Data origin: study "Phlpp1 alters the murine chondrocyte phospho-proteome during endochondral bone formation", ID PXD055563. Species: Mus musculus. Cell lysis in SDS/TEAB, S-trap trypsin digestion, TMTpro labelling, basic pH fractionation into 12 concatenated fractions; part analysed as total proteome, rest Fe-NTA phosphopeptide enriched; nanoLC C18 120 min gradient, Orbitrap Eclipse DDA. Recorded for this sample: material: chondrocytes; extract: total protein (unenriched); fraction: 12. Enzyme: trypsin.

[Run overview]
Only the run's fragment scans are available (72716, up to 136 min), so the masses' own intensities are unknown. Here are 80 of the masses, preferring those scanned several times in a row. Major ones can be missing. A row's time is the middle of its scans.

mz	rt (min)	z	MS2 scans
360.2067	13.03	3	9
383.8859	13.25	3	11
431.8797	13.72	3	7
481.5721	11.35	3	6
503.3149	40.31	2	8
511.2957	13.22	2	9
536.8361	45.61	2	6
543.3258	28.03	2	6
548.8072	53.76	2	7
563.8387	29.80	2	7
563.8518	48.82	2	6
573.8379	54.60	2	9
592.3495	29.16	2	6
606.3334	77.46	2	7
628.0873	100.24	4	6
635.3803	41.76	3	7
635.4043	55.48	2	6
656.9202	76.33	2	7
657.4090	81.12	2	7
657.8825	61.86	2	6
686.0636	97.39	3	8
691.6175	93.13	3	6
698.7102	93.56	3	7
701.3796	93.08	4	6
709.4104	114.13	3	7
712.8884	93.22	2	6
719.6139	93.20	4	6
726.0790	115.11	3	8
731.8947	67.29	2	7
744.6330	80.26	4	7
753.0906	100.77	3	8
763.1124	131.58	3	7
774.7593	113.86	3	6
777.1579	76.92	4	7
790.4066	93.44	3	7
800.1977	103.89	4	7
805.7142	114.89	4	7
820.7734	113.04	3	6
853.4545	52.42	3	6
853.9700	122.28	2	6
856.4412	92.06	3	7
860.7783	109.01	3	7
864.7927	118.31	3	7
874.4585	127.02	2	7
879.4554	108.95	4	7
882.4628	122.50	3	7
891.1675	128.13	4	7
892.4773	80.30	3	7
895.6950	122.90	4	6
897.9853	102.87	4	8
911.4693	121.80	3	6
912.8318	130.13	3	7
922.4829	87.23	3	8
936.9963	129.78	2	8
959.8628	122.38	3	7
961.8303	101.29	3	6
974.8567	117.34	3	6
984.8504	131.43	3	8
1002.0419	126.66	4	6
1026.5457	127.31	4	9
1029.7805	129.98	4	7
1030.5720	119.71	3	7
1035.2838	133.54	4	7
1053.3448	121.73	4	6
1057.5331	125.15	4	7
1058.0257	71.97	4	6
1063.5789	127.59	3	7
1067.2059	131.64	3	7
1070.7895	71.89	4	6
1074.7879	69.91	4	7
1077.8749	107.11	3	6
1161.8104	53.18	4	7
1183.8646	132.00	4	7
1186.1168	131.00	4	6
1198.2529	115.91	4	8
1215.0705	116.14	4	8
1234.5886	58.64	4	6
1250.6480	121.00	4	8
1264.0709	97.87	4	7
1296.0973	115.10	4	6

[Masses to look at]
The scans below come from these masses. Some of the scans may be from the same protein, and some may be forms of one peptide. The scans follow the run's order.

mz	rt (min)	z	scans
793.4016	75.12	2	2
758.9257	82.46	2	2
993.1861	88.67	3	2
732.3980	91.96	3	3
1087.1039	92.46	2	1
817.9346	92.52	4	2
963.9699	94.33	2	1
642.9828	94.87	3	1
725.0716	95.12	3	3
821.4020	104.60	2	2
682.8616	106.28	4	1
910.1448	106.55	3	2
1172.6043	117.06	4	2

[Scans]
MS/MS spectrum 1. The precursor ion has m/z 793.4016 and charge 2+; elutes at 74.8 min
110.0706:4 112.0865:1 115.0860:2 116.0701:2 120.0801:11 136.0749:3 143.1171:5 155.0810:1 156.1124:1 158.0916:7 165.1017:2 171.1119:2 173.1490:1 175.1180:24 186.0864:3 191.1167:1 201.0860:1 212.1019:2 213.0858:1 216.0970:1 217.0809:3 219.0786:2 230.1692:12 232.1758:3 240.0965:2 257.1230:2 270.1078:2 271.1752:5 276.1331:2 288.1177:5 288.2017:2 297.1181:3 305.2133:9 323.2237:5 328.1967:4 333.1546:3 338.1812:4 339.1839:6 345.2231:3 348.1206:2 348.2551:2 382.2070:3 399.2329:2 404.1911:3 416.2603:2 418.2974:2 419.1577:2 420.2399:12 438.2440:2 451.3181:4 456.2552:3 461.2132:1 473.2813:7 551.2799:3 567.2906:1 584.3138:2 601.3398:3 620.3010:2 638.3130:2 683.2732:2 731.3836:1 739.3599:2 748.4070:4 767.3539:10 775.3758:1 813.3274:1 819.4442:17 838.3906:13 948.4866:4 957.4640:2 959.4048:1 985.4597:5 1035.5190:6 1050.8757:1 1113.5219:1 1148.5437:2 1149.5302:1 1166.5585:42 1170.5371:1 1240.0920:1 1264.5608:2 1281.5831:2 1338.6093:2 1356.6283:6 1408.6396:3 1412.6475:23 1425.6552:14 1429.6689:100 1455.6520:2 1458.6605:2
Peak assignments: 112.0865 imm R-NH3, 120.0801 imm F, 143.1171 int(GI-CO), 158.0916 y1-NH3+, 171.1119 int(GI), 175.1180 y1+, 186.0864 int(QG), 201.0860 int(EA), 217.0809 int(SE), 219.0786 int(MS), 257.1230 int(QGA), 270.1078 int(SEA-H2O), 271.1752 y2-NH3+, 276.1331 int(FQ), 288.1177 int(SEA), 288.2017 y2+, 305.2133 tag ion, 328.1967 y3-NH3+, 333.1546 int(FQG), 345.2231 y3+, 348.1206 int(MSE), 399.2329 y4-NH3+, 404.1911 int(AFQG), 416.2603 y4+, 419.1577 int(MSEA), 420.2399 b1+, 456.2552 y5-NH3+, 473.2813 y5+, 551.2799 b2+, 584.3138 y6-NH3+, 601.3398 y6+, 620.3010 b3-H2O+, 638.3130 b3+, 731.3836 y7-NH3+, 739.3599 a4+, 748.4070 y7+, 767.3539 b4+, 819.4442 y8+, 838.3906 b5+, 948.4866 y9+, 957.4640 a6+, 985.4597 b6+, 1035.5190 y10+, 1113.5219 b7+, 1148.5437 y11-H2O+, 1149.5302 y11-NH3+, 1166.5585 y11+, 1170.5371 b8+
First choice: [TMTpro]-DMSEAFQGAGIR
Confidence: 99%
Other possibilities: none
From: Melanotransferrin (Meltf, Q9R0R1)

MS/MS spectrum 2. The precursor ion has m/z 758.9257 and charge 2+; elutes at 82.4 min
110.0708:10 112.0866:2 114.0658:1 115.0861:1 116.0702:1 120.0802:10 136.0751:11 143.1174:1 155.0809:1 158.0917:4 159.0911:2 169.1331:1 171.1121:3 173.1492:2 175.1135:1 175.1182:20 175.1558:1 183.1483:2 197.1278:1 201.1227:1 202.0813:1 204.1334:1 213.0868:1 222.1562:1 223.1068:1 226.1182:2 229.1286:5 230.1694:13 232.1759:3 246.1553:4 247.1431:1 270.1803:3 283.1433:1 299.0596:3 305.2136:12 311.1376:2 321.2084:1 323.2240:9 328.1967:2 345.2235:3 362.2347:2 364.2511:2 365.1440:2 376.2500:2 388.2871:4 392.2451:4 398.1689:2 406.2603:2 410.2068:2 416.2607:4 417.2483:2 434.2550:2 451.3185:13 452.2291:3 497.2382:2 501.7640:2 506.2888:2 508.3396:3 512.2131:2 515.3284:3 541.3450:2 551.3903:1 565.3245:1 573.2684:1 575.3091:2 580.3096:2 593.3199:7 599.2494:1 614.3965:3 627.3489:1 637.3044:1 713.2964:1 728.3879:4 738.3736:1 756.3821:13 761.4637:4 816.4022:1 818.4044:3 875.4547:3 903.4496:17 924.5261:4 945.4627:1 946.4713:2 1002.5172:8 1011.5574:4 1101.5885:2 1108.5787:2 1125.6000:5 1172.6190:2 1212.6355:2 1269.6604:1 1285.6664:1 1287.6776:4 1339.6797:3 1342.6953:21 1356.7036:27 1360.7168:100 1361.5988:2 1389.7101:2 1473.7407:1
Peak assignments: 112.0866 imm R-NH3, 120.0802 imm F, 136.0751 imm Y, 158.0917 y1-NH3+, 175.1182 y1+, 229.1286 y2-NH3+, 246.1553 y2+, 270.1803 int(VVA), 305.2136 tag ion, 328.1967 y3-NH3+, 345.2235 y3+, 364.2511 a1+, 365.1440 int(NSY), 392.2451 b1+, 398.1689 int(SYF), 410.2068 int(YFV), 416.2607 y4+, 417.2483 int(FVVA), 497.2382 int(SYFV), 506.2888 b2+, 512.2131 int(NSYF), 515.3284 y5+, 565.3245 a3+, 575.3091 b3-H2O+, 593.3199 b3+, 614.3965 y6+, 728.3879 a4+, 738.3736 b4-H2O+, 756.3821 b4+, 761.4637 y7+, 875.4547 a5+, 903.4496 b5+, 924.5261 y8+, 1002.5172 b6+, 1011.5574 y9+, 1101.5885 b7+, 1108.5787 y10-NH3+, 1125.6000 y10+, 1172.6190 b8+
First choice: [TMTpro]-SNSYFVVAVAR
Confidence: 99%
Other possibilities: none
From: Melanotransferrin (Meltf, Q9R0R1)

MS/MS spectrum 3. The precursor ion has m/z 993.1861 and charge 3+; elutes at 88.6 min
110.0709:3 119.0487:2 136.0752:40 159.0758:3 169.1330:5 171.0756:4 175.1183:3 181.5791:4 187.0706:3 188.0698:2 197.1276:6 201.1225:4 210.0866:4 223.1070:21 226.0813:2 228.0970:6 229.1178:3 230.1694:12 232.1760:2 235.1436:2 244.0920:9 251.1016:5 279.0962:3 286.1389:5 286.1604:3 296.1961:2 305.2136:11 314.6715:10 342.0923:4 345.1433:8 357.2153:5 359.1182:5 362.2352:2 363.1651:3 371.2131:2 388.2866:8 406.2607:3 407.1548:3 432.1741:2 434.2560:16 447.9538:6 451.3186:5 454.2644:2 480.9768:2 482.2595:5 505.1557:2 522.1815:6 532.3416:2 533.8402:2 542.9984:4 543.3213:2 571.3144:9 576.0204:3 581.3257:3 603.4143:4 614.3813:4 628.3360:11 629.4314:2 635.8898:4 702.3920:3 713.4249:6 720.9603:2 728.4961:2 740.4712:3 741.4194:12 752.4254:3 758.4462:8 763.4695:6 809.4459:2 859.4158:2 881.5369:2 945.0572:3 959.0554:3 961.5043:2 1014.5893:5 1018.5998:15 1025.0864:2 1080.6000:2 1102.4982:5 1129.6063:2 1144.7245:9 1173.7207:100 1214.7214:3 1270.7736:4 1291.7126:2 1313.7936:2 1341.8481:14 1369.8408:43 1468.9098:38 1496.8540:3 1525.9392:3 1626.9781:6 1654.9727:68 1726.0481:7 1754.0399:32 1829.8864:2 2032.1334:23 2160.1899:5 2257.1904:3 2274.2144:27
Peak assignments: 110.0709 imm H, 136.0752 imm Y, 159.0758 int(GT), 169.1330 int(PV-CO), 187.0706 int(GE), 197.1276 int(PV), 201.1225 int(EV-CO), 223.1070 int(SY-CO), 229.1178 int(EV), 244.0920 int(DQ), 251.1016 int(SY), 279.0962 int(YD), 286.1389 int(VGE), 286.1604 b2++, 296.1961 int(PVV), 305.2136 tag ion, 314.6715 b3++, 345.1433 y2+, 359.1182 int(DQD), 371.2131 b4++, 406.2607 a1+, 407.1548 int(YDQ), 432.1741 y3+, 434.2560 b1+, 482.2595 int(PVVGE), 522.1815 int(YDQD), 543.3213 a2+, 571.3144 b2+, 581.3257 int(PVVGEV), 603.4143 int(GLK[TMTpro]), 628.3360 b3+, 629.4314 int(K[TMTpro]PV), 635.8898 b6++, 713.4249 a4+, 728.4961 int(K[TMTpro]PVV), 740.4712 int(HGLK[TMTpro]), 741.4194 b4+, 763.4695 b9++, 959.0554 b12++, 1080.6000 b14++, 1129.6063 b15-NH3++, 1173.7207 b5+, 1270.7736 b6+, 1341.8481 a7+, 1369.8408 b7+, 1468.9098 b8+, 1525.9392 b9+, 1626.9781 a10+, 1654.9727 b10+, 1726.0481 a11+, 1754.0399 b11+, 2032.1334 b13+, 2160.1899 b14+, 2257.1904 b15-H2O+
First choice: [TMTpro]-EHGLK[TMTpro]PVVGEVYDQDIGTSYY
Confidence: 99%
Other possibilities: none
From: Melanotransferrin (Meltf, Q9R0R1)

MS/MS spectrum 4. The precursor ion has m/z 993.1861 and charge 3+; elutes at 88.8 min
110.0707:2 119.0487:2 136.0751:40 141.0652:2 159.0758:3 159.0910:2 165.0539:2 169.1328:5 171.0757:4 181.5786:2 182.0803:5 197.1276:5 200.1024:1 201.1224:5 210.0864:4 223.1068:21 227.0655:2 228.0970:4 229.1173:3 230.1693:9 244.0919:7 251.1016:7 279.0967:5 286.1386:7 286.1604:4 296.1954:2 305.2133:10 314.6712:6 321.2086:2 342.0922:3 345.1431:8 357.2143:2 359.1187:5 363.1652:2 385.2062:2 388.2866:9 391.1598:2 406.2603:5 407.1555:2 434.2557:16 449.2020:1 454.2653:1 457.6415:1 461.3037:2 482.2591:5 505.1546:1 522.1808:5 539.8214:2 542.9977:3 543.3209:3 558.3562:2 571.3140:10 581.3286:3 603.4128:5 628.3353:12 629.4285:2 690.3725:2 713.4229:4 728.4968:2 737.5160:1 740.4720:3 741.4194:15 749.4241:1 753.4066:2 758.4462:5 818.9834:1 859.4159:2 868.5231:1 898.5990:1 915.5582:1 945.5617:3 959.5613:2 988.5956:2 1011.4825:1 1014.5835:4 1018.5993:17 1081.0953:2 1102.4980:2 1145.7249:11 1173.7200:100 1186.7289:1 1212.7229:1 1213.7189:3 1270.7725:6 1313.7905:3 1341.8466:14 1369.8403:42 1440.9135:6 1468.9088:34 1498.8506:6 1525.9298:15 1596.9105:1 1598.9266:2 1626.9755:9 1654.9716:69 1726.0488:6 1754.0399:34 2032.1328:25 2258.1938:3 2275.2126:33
The same precursor as scan 3 and at about the same time. Recurring here: scan 3's b6+, b7+, b8+, b9+, b10+, b11+, b13+ and y2+.
Peak assignments: 110.0707 imm H, 136.0751 imm Y, 141.0652 int(GT-H2O), 159.0758 int(GT), 169.1328 int(PV-CO), 182.0803 y1+, 197.1276 int(PV), 201.1224 int(EV-CO), 223.1068 int(SY-CO), 229.1173 int(EV), 244.0919 int(DQ), 251.1016 int(SY), 279.0967 int(YD), 286.1386 int(VGE), 286.1604 b2++, 296.1954 int(PVV), 305.2133 tag ion, 314.6712 b3++, 345.1431 y2+, 359.1187 int(DQD), 385.2062 int(VVGE), 406.2603 a1+, 407.1555 int(YDQ), 434.2557 b1+, 449.2020 int(GEVY), 482.2591 int(PVVGE), 522.1808 int(YDQD), 543.3209 a2+, 571.3140 b2+, 581.3286 int(PVVGEV), 603.4128 int(GLK[TMTpro]), 628.3353 b3+, 629.4285 int(K[TMTpro]PV), 713.4229 a4+, 728.4968 int(K[TMTpro]PVV), 740.4720 int(HGLK[TMTpro]), 741.4194 b4+, 818.9834 b10-H2O++, 868.5231 b11-H2O++, 1145.7249 a5+, 1173.7200 b5+, 1270.7725 b6+, 1341.8466 a7+, 1369.8403 b7+, 1440.9135 a8+, 1468.9088 b8+, 1525.9298 b9+, 1626.9755 a10+, 1654.9716 b10+, 1726.0488 a11+, 1754.0399 b11+, 2032.1328 b13+, 2258.1938 b15-NH3+, 2275.2126 b15+
First choice: [TMTpro]-EHGLK[TMTpro]PVVGEVYDQDIGTSYY
Confidence: 99%
Other possibilities: none
From: Melanotransferrin (Meltf, Q9R0R1)

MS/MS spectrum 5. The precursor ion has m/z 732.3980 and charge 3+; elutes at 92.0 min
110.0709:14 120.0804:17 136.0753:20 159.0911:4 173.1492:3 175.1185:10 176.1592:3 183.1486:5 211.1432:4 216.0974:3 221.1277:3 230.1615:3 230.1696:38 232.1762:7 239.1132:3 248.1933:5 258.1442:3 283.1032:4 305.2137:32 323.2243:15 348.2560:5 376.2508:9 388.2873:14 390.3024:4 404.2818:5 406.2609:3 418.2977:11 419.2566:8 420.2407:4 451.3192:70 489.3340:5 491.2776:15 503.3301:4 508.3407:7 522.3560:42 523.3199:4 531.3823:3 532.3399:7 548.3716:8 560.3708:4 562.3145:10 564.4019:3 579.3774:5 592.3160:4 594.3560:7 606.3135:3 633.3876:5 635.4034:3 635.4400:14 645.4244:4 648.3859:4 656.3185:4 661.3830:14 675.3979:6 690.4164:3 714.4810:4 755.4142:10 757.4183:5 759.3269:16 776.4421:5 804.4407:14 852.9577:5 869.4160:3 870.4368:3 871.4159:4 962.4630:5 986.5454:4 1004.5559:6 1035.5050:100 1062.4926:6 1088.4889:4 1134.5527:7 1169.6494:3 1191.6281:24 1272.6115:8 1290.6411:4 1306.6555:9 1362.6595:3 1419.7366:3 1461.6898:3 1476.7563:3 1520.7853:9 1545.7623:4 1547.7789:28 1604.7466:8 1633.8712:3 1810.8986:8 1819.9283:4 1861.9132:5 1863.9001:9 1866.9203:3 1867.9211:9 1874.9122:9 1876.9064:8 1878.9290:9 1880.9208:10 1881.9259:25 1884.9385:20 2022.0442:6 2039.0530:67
Peak assignments: 136.0753 imm Y, 305.2137 tag ion, 348.2560 a1+, 376.2508 b1+, 451.3192 y1+, 491.2776 b2+, 508.3407 y2+, 562.3145 b3+, 579.3774 y3+, 675.3979 b4+, 776.4421 b5+, 852.9577 y14++, 986.5454 b7-H2O+, 1004.5559 b7+, 1191.6281 y9+, 1306.6555 y10+, 1419.7366 y11+, 1520.7853 y12+, 1633.8712 y13+, 1819.9283 y15+
First choice: [TMTpro]-ADAITLDGGAIYEAGK[TMTpro] with a sodium ion in place of a proton (+21.982 Da); the site is not settled
Confidence: 90%
Other possibilities: none
From: Melanotransferrin (Meltf, Q9R0R1)

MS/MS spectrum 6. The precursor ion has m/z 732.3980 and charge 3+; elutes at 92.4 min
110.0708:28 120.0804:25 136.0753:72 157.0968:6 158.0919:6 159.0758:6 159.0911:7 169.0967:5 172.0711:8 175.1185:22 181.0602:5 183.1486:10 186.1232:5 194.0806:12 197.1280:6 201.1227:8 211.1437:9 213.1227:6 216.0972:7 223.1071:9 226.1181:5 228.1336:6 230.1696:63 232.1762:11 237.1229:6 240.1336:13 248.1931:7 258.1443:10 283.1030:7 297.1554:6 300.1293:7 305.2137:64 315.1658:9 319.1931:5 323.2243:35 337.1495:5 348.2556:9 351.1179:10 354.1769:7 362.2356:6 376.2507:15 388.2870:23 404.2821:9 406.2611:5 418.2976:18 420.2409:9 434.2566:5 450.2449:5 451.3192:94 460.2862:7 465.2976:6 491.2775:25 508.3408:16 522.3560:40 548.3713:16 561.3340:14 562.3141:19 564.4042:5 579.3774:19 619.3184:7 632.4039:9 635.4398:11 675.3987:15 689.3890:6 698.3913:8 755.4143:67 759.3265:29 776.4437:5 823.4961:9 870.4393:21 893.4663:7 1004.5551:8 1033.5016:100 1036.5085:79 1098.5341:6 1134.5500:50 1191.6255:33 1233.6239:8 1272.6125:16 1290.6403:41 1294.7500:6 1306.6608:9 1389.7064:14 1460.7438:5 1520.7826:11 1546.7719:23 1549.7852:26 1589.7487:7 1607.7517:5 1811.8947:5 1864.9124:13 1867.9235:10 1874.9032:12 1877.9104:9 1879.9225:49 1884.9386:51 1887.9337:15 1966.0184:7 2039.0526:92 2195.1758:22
The same precursor as scan 5 and at about the same time. The peaks in common include that scan's b5+, b7+, y1+, y2+, y3+, y9+, y10+ and y12+.
Peak assignments: 136.0753 imm Y, 305.2137 tag ion, 348.2556 a1+, 376.2507 b1+, 451.3192 y1+, 491.2775 b2+, 508.3408 y2+, 562.3141 b3+, 579.3774 y3+, 675.3987 b4+, 776.4437 b5+, 893.4663 y5+, 1004.5551 b7+, 1191.6255 y9+, 1306.6608 y10+, 1520.7826 y12+, 2195.1758 precursor+
First choice: [TMTpro]-ADAITLDGGAIYEAGK[TMTpro], carrying a sodium ion in place of a proton (+21.982 Da) at an undetermined site
Confidence: 90%
Other possibilities: none
From: Melanotransferrin (Meltf, Q9R0R1)

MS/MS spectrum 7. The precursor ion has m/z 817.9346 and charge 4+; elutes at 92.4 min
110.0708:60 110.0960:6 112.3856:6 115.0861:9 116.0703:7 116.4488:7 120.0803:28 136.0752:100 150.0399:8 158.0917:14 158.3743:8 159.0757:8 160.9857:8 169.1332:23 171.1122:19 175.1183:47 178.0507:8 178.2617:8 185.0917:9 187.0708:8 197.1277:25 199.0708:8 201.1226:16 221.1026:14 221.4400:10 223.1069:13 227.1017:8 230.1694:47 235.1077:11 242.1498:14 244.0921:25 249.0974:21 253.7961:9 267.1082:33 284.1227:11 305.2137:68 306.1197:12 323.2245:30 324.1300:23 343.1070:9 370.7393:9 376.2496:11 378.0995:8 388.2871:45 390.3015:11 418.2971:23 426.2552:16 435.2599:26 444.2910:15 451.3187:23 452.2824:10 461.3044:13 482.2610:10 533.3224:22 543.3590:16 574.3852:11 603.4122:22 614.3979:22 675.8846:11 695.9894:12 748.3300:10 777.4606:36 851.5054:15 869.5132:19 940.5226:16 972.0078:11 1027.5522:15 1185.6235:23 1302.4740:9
Peak assignments: 110.0708 imm H, 136.0752 imm Y, 158.0917 y1-NH3+, 159.0757 int(GT), 169.1332 int(PV-CO), 171.1122 int(GL), 175.1183 y1+, 187.0708 int(GE), 197.1277 int(PV), 235.1077 int(YA), 242.1498 int(AVA), 244.0921 int(DQ), 249.0974 b2-H2O+, 267.1082 b2+, 305.2137 tag ion, 306.1197 b3-H2O+, 324.1300 b3+, 426.2552 b5-H2O++, 435.2599 b5++, 444.2910 y4+, 482.2610 int(PVVGE), 533.3224 b7++, 543.3590 y5+, 603.4122 int(GLK[TMTpro]), 614.3979 y6+, 675.8846 b10++, 777.4606 y7+, 851.5054 b5-H2O+, 869.5132 b5+, 940.5226 y8+, 1027.5522 y9+, 1185.6235 y11+
First choice: EHGLK[TMTpro]PVVGEVYDQDIGTSYYAVAVVR
Confidence: 99%
Other possibilities: none
From: Melanotransferrin (Meltf, Q9R0R1)

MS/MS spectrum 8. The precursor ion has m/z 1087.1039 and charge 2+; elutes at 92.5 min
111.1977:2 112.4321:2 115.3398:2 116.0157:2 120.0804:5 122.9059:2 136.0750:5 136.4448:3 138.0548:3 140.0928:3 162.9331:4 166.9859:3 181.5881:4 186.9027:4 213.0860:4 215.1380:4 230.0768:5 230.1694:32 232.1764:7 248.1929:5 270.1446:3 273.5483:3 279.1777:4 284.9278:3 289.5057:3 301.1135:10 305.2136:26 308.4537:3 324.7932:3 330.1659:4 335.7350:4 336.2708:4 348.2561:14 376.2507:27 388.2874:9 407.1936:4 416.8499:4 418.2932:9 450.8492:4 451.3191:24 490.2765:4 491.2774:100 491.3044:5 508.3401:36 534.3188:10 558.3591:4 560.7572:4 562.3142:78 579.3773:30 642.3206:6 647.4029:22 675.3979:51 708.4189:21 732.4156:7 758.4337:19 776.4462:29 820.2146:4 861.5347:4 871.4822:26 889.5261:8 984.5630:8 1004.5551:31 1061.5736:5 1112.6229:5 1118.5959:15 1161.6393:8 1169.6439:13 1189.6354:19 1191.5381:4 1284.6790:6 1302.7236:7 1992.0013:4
Compared with scan 5, this peptide measures about 21.98 Da lighter. Shared peaks include scan 5's b2+, b3+, b4+, b5+, b7+, y1+, y2+ and y3+. Moved by the same mass: scan 5's y9+ to 1169.6439, y10+ to 1284.6790.
Peak assignments: 136.0750 imm Y, 215.1380 int(IT), 230.0768 int(DGG), 301.1135 int(DGGA), 305.2136 tag ion, 330.1659 int(TLD), 348.2561 a1+, 376.2507 b1+, 451.3191 y1+, 491.2774 b2+, 508.3401 y2+, 534.3188 a3+, 562.3142 b3+, 579.3773 y3+, 647.4029 a4+, 675.3979 b4+, 708.4189 y4+, 758.4337 b5-H2O+, 776.4462 b5+, 861.5347 a6+, 871.4822 y5+, 889.5261 b6+, 984.5630 y6+, 1004.5551 b7+, 1061.5736 b8+, 1112.6229 y8+, 1118.5959 b9+, 1161.6393 a10+, 1169.6439 y9+, 1189.6354 b10+, 1284.6790 y10+, 1302.7236 b11+
First choice: [TMTpro]-ADAITLDGGAIYEAGK[TMTpro]
Confidence: 99%
Other possibilities: none
From: Melanotransferrin (Meltf, Q9R0R1)

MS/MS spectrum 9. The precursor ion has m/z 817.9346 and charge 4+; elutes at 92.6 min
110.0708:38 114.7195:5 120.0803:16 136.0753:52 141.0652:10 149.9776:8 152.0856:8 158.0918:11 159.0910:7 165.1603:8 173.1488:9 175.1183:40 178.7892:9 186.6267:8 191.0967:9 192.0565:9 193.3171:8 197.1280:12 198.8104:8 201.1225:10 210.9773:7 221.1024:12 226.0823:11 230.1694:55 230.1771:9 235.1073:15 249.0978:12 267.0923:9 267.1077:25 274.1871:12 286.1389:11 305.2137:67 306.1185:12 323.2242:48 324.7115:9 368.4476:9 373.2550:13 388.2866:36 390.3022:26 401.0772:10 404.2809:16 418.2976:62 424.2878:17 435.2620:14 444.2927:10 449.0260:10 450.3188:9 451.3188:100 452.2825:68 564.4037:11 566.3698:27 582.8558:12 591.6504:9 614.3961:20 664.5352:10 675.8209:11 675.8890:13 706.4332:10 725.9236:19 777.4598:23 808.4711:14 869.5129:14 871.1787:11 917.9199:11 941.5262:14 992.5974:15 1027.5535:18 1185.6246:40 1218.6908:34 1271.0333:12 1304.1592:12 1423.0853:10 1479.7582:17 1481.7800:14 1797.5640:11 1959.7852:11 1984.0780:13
The same precursor as scan 7 and at about the same time. The peaks in common include scan 7's b5++, b10++, y1+, y4+, y6+, y7+, y9+ and y11+.
Peak assignments: 110.0708 imm H, 136.0753 imm Y, 158.0918 y1-NH3+, 175.1183 y1+, 249.0978 b2-H2O+, 267.1077 b2+, 274.1871 y2+, 286.1389 int(VGE), 305.2137 tag ion, 306.1185 b3-H2O+, 373.2550 y3+, 435.2620 b5++, 444.2927 y4+, 582.8558 b8++, 614.3961 y6+, 675.8890 b10++, 777.4598 y7+, 869.5129 b5+, 1027.5535 y9+, 1185.6246 y11+
First choice: EHGLK[TMTpro]PVVGEVYDQDIGTSYYAVAVVR
Confidence: 90%
Other possibilities: none
From: Melanotransferrin (Meltf, Q9R0R1)

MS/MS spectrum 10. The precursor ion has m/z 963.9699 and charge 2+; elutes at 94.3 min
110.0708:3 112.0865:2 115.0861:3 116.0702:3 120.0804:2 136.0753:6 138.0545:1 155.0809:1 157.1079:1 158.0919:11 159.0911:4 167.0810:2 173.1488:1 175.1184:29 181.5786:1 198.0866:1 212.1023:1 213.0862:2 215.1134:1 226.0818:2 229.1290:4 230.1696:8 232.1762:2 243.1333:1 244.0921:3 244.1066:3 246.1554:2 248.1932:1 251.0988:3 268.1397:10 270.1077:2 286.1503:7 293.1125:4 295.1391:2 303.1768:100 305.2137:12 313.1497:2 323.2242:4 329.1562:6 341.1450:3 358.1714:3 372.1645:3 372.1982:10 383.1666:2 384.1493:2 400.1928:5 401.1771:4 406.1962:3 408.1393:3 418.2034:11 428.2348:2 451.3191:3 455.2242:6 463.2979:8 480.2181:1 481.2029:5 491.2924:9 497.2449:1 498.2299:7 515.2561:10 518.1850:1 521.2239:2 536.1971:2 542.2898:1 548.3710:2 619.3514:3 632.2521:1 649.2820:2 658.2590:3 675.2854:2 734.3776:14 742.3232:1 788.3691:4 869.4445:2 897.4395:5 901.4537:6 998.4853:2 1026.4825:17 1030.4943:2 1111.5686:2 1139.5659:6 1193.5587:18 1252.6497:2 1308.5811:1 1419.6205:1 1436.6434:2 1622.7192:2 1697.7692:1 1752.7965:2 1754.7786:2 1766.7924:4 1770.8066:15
Peak assignments: 112.0865 imm R-NH3, 136.0753 imm Y, 157.1079 y1-H2O+, 158.0919 y1-NH3+, 159.0911 imm W, 175.1184 y1+, 213.0862 int(PN[Deamidated]), 229.1290 y2-NH3+, 243.1333 int(EL), 244.0921 int(QD), 246.1554 y2+, 270.1077 int(PN[Deamidated]G), 286.1503 y3-NH3+, 293.1125 int(YE), 303.1768 y3+, 305.2137 tag ion, 341.1450 int(PN[Deamidated]GA), 400.1928 y4-H2O+, 401.1771 y4-NH3+, 406.1962 int(YEL), 408.1393 int(DYE), 418.2034 y4+, 463.2979 a1+, 491.2924 b1+, 498.2299 y5-NH3+, 515.2561 y5+, 521.2239 int(DYEL), 536.1971 int(QDYE), 619.3514 b2+, 658.2590 y6-NH3+, 675.2854 y6+, 734.3776 b3+, 788.3691 y7+, 869.4445 a4+, 897.4395 b4+, 901.4537 y8+, 998.4853 a5+, 1026.4825 b5+, 1030.4943 y9+, 1111.5686 a6+, 1139.5659 b6+, 1193.5587 y10+, 1252.6497 b7+, 1308.5811 y11+, 1419.6205 y12-NH3+, 1436.6434 y12+
First choice: [TMTpro]-WQDYELLC[Carbamidomethyl]PN[Deamidated]GAR
Confidence: 99%
Other possibilities: none
From: Melanotransferrin (Meltf, Q9R0R1)

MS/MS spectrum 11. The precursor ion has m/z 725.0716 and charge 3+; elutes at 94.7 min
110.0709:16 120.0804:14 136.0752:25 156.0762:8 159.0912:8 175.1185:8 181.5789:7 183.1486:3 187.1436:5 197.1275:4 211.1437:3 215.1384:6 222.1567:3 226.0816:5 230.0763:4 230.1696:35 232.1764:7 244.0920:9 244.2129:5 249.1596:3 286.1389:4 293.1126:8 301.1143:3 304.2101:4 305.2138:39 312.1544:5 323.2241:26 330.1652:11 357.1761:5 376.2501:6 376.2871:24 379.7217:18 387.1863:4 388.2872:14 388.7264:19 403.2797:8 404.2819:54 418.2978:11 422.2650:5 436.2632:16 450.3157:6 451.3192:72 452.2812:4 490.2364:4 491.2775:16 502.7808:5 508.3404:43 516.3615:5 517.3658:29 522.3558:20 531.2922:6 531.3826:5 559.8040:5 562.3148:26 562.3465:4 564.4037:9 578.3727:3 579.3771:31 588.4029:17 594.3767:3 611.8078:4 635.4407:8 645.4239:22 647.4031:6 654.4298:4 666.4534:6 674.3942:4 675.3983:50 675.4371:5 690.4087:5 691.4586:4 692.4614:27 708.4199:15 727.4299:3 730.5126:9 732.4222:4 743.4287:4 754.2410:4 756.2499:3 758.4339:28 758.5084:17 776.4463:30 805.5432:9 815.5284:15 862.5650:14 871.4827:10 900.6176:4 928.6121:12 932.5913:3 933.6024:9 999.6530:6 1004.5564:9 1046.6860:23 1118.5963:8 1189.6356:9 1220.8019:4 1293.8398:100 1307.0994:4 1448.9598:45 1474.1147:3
Same neutral mass as scan 8, at another charge, but 2 min later. Recurring here: that scan's b7+, b9+, b10+, y1+, y2+, y3+, y4+ and y5+.
Peak assignments: 136.0752 imm Y, 230.0763 int(DGG), 286.1389 int(LDG), 301.1143 int(DGGA), 305.2138 tag ion, 312.1544 int(TLD-H2O), 330.1652 int(TLD), 376.2501 b1+, 387.1863 int(TLDG), 451.3192 y1+, 491.2775 b2+, 508.3404 y2+, 562.3148 b3+, 562.3465 y3-NH3+, 579.3771 y3+, 647.4031 a4+, 675.3983 b4+, 690.4087 y4-H2O+, 708.4199 y4+, 758.4339 b5-H2O+, 776.4463 b5+, 871.4827 y5+, 1004.5564 b7+, 1118.5963 b9+, 1189.6356 b10+
First choice: [TMTpro]-ADAITLDGGAIYEAGK[TMTpro]
Confidence: 99%
Other possibilities: none
From: Melanotransferrin (Meltf, Q9R0R1)

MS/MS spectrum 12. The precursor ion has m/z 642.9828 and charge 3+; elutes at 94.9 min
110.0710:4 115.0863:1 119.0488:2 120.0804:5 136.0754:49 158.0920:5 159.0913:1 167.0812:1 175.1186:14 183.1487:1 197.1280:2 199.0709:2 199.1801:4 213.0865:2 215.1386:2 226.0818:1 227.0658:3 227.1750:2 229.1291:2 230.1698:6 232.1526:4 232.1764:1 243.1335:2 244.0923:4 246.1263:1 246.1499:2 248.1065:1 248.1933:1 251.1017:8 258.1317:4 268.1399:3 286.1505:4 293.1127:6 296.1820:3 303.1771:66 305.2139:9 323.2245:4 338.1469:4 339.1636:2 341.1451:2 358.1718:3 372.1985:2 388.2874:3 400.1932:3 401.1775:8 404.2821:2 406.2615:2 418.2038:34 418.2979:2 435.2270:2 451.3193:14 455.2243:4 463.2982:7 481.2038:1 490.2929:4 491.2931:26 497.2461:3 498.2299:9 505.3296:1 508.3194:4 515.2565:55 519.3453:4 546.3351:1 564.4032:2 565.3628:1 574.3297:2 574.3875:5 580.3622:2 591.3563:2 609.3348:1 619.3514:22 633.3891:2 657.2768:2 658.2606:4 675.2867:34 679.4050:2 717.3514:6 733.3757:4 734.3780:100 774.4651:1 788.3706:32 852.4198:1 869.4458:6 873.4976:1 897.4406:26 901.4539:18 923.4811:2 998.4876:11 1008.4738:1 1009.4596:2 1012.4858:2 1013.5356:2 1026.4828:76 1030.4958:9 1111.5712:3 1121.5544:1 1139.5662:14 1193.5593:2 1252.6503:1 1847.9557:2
The same neutral mass as scan 10, at another charge. Shared peaks include that scan's y3+, y4+, y5+, y6+, y7+, y8+, y9+ and y10+.
Peak assignments: 136.0754 imm Y, 158.0920 y1-NH3+, 159.0913 imm W, 175.1186 y1+, 199.1801 int(LL-CO), 213.0865 int(PN[Deamidated]), 215.1386 int(EL-CO), 227.1750 int(LL), 229.1291 y2-NH3+, 243.1335 int(EL), 244.0923 int(QD), 258.1317 y5++, 286.1505 y3-NH3+, 293.1127 int(YE), 303.1771 y3+, 305.2139 tag ion, 338.1469 y6++, 341.1451 int(PN[Deamidated]GA), 400.1932 y4-H2O+, 401.1775 y4-NH3+, 418.2038 y4+, 463.2982 a1+, 491.2931 b1+, 498.2299 y5-NH3+, 515.2565 y5+, 591.3563 a2+, 619.3514 b2+, 658.2606 y6-NH3+, 675.2867 y6+, 717.3514 b3-NH3+, 734.3780 b3+, 788.3706 y7+, 869.4458 a4+, 897.4406 b4+, 901.4539 y8+, 998.4876 a5+, 1008.4738 b5-H2O+, 1009.4596 b5-NH3+, 1012.4858 y9-H2O+, 1026.4828 b5+, 1030.4958 y9+, 1111.5712 a6+, 1121.5544 b6-H2O+, 1139.5662 b6+, 1193.5593 y10+, 1252.6503 b7+
First choice: [TMTpro]-WQDYELLC[Carbamidomethyl]PN[Deamidated]GAR
Confidence: 99%
Other possibilities: none
From: Melanotransferrin (Meltf, Q9R0R1)

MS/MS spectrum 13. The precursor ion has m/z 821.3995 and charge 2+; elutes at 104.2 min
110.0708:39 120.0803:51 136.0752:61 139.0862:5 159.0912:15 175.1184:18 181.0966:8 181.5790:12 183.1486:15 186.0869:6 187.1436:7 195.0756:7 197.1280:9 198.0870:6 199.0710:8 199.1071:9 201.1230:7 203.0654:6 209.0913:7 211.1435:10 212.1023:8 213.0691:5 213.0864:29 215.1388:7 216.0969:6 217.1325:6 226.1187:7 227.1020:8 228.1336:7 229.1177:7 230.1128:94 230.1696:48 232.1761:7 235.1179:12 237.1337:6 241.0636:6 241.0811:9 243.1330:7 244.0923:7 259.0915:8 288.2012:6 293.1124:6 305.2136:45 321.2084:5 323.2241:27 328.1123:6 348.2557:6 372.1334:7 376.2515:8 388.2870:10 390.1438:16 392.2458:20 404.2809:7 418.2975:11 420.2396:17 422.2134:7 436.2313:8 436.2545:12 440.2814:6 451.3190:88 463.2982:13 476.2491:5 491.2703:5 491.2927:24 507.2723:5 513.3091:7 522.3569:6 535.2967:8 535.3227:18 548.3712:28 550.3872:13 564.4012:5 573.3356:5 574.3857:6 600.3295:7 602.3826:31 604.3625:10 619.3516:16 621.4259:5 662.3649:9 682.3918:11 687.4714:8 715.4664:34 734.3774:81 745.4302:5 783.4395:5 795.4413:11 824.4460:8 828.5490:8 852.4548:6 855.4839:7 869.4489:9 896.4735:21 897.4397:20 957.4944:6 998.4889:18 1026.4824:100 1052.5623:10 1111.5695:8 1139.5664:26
Against scan 10, the neutral mass is about 285.14 Da lighter. Shared peaks include that scan's b1+, b2+, b3+, b4+, b5+ and b6+. Moved by the same mass: scan 10's y5+ to 230.1128 (y2+ here), y6+ to 390.1438 (y3+ here).
Peak assignments: 136.0752 imm Y, 159.0912 imm W, 212.1023 y2-H2O+, 213.0864 y2-NH3+, 230.1128 y2+, 305.2136 tag ion, 372.1334 y3-H2O+, 390.1438 y3+, 463.2982 a1+, 491.2927 b1+, 619.3516 b2+, 734.3774 b3+, 869.4489 a4+, 897.4397 b4+, 998.4889 a5+, 1026.4824 b5+, 1111.5695 a6+, 1139.5664 b6+
First choice: [TMTpro]-WQDYELLC[Carbamidomethyl]PN
Confidence: 99%
Other possibilities: none
From: Melanotransferrin (Meltf, Q9R0R1)

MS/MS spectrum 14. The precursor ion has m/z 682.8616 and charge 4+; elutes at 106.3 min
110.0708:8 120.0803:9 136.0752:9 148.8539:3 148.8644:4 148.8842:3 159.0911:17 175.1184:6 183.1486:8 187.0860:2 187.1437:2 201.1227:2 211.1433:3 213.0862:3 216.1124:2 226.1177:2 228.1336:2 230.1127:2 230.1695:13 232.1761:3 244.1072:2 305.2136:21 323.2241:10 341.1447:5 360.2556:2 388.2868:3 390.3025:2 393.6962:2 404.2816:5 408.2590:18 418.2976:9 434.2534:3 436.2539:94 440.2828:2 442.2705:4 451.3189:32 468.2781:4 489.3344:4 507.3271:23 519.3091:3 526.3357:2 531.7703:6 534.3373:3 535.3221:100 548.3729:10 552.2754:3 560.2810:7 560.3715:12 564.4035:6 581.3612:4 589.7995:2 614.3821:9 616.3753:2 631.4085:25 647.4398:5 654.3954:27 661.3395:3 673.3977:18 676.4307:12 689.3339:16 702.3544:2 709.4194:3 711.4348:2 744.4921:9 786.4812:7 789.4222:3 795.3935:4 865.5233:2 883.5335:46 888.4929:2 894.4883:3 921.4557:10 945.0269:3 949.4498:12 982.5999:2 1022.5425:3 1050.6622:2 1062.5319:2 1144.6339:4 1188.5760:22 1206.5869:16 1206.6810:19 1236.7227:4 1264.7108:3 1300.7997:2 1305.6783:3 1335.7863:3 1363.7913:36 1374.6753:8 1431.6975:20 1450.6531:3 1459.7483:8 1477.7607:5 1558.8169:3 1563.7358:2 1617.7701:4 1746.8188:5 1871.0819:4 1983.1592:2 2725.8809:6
Peak assignments: 110.0708 imm H, 136.0752 imm Y, 159.0911 imm W, 175.1184 y1+, 226.1177 int(PAG), 305.2136 tag ion, 393.6962 b4++, 442.2705 y8++, 468.2781 int(PIGSL), 531.7703 b6++, 552.2754 b2+, 560.2810 b7++, 581.3612 int(PIGSLI), 616.3753 y5+, 661.3395 a3+, 673.3977 y6+, 689.3339 b3+, 786.4812 y7+, 865.5233 y8-H2O+, 883.5335 y8+, 921.4557 a5+, 949.4498 b5+, 982.5999 y9+, 1062.5319 b6+, 1188.5760 b8-H2O+, 1206.5869 b8+, 1374.6753 b10+, 1431.6975 b11+, 1617.7701 b12+, 1746.8188 b13+
First choice: [TMTpro]-SC[Carbamidomethyl]HPYLGSPAGWEVPIGSLIQR
Confidence: 99%
Other possibilities: none
From: Melanotransferrin (Meltf, Q9R0R1)

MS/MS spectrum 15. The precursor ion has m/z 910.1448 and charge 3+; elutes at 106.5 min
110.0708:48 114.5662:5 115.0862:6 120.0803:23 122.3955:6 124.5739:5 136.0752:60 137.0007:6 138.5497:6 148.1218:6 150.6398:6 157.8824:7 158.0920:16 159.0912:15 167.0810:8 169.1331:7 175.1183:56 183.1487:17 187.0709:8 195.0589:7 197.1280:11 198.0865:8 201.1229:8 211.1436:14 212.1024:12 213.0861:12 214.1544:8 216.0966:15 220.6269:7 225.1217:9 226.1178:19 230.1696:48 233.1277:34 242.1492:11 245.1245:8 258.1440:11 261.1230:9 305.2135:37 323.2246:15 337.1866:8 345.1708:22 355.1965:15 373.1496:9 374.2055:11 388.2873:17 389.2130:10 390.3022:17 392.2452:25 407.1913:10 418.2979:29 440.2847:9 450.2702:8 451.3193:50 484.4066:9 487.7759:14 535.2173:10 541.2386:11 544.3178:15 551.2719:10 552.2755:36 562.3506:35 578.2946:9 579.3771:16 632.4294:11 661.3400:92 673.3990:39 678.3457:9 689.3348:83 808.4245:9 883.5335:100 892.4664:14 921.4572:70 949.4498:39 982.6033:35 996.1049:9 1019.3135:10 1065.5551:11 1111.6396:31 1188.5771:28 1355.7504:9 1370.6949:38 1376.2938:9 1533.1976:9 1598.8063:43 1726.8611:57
Same neutral mass as scan 14, in a different charge state and at about the same time. The peaks in common include scan 14's b2+, b3+, b5+, y1+, y6+, y8+ and y9+.
Peak assignments: 110.0708 imm H, 136.0752 imm Y, 158.0920 y1-NH3+, 159.0912 imm W, 169.1331 int(VP-CO), 175.1183 y1+, 183.1487 int(PI-CO), 197.1280 int(VP), 201.1229 int(SL), 211.1436 int(PI), 214.1544 int(IQ-CO), 226.1178 int(PAG), 233.1277 int(PY-CO), 242.1492 int(IQ), 258.1440 int(LGS), 261.1230 int(PY), 305.2135 tag ion, 345.1708 b3++, 355.1965 int(LGSP), 373.1496 int(GWE), 374.2055 int(PYL), 392.2452 b1+, 541.2386 int(PAGWE), 551.2719 b7-H2O++, 552.2755 b2+, 661.3400 a3+, 673.3990 y6+, 689.3348 b3+, 883.5335 y8+, 921.4572 a5+, 949.4498 b5+, 982.6033 y9+, 1111.6396 y10+, 1188.5771 b8-H2O+
First choice: [TMTpro]-SC[Carbamidomethyl]HPYLGSPAGWEVPIGSLIQR
Confidence: 90%
Other possibilities: none
From: Melanotransferrin (Meltf, Q9R0R1)

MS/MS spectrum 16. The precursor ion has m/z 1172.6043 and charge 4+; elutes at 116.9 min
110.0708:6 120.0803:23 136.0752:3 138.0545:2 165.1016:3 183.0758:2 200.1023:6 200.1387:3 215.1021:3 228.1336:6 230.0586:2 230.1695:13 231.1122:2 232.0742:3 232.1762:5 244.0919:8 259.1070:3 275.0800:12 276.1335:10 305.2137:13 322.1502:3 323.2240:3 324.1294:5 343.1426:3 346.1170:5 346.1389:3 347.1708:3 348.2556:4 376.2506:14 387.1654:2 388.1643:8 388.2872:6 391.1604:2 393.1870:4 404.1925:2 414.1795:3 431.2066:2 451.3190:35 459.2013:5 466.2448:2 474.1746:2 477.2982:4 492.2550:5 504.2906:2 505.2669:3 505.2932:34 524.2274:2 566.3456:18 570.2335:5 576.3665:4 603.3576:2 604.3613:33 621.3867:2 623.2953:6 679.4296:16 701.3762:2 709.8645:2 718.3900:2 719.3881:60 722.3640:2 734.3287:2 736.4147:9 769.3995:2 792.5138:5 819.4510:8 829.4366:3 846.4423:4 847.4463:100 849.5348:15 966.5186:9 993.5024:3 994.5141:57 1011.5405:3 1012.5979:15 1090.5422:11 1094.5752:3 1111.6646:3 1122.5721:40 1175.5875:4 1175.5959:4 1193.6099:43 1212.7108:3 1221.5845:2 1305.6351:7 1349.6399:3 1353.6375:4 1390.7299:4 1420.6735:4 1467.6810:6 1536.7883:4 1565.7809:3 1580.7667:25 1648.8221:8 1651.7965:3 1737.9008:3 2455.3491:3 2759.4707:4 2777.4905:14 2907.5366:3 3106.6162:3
Peak assignments: 110.0708 imm H, 120.0803 imm F, 136.0752 imm Y, 200.1023 int(QA), 200.1387 int(NL-CO), 215.1021 int(VD), 228.1336 int(NL), 232.0742 int(AC[Carbamidomethyl]), 244.0919 int(DQ), 275.0800 int(C[Carbamidomethyl]N), 276.1335 int(QF), 305.2137 tag ion, 322.1502 int(PSH), 346.1170 int(AC[Carbamidomethyl]N), 347.1708 int(FQA), 348.2556 a1+, 376.2506 b1+, 388.1643 int(C[Carbamidomethyl]NL), 391.1604 int(DQF), 393.1870 int(PSHA), 404.1925 int(QFQ), 451.3190 y1+, 459.2013 int(AC[Carbamidomethyl]NL), 474.1746 int(QAC[Carbamidomethyl]N), 477.2982 a2+, 492.2550 int(PSHAV), 505.2932 b2+, 566.3456 y2+, 576.3665 a3+, 604.3613 b3+, 623.2953 int(PSHAVM), 679.4296 y3+, 701.3762 b4-H2O+, 719.3881 b4+, 792.5138 y4+, 819.4510 y19+++, 829.4366 b5-H2O+, 847.4463 b5+, 849.5348 y5+, 966.5186 a6+, 994.5141 b6+, 1012.5979 y6+, 1094.5752 a7+, 1111.6646 y7+, 1122.5721 b7+, 1175.5959 b8-H2O+, 1193.6099 b8+, 1212.7108 y8+, 1353.6375 b9+, 1467.6810 b10+, 1580.7667 b11+, 1651.7965 b12+, 2759.4707 y22-H2O+, 2777.4905 y22+
First choice: [TMTpro]-AEVDQFQAC[Carbamidomethyl]NLAQMPSHAVMVRPDTNIFTVYGLLDK[TMTpro]
Confidence: 99%
Other possibilities: none
From: Melanotransferrin (Meltf, Q9R0R1)

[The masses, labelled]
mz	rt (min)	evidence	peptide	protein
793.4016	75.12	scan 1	[TMTpro]-DMSEAFQGAGIR	Meltf
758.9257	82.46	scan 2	[TMTpro]-SNSYFVVAVAR	Meltf
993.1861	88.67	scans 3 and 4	[TMTpro]-EHGLK[TMTpro]PVVGEVYDQDIGTSYY	Meltf
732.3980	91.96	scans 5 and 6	[TMTpro]-ADAITLDGGAIYEAGK[TMTpro] and a sodium ion in place of a proton (+21.982 Da), position not fixed by the fragments	Meltf
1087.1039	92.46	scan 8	[TMTpro]-ADAITLDGGAIYEAGK[TMTpro]	Meltf
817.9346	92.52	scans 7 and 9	EHGLK[TMTpro]PVVGEVYDQDIGTSYYAVAVVR	Meltf
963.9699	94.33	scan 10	[TMTpro]-WQDYELLC[Carbamidomethyl]PN[Deamidated]GAR	Meltf
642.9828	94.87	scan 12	[TMTpro]-WQDYELLC[Carbamidomethyl]PN[Deamidated]GAR	Meltf
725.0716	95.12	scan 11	[TMTpro]-ADAITLDGGAIYEAGK[TMTpro]	Meltf
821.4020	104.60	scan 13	[TMTpro]-WQDYELLC[Carbamidomethyl]PN	Meltf
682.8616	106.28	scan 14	[TMTpro]-SC[Carbamidomethyl]HPYLGSPAGWEVPIGSLIQR	Meltf
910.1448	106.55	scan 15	[TMTpro]-SC[Carbamidomethyl]HPYLGSPAGWEVPIGSLIQR	Meltf
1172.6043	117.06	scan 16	[TMTpro]-AEVDQFQAC[Carbamidomethyl]NLAQMPSHAVMVRPDTNIFTVYGLLDK[TMTpro]	Meltf

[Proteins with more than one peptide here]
- Scans 1, 2, 3, 4, 5, 6, 7, 8, 9, 10, 11, 12, 13, 14, 15 and 16: 9 peptides of Melanotransferrin (Meltf, Q9R0R1). These scans cover residues 38-49, 72-114, 448-458, 475-496 and 596-644 of its 738 residues.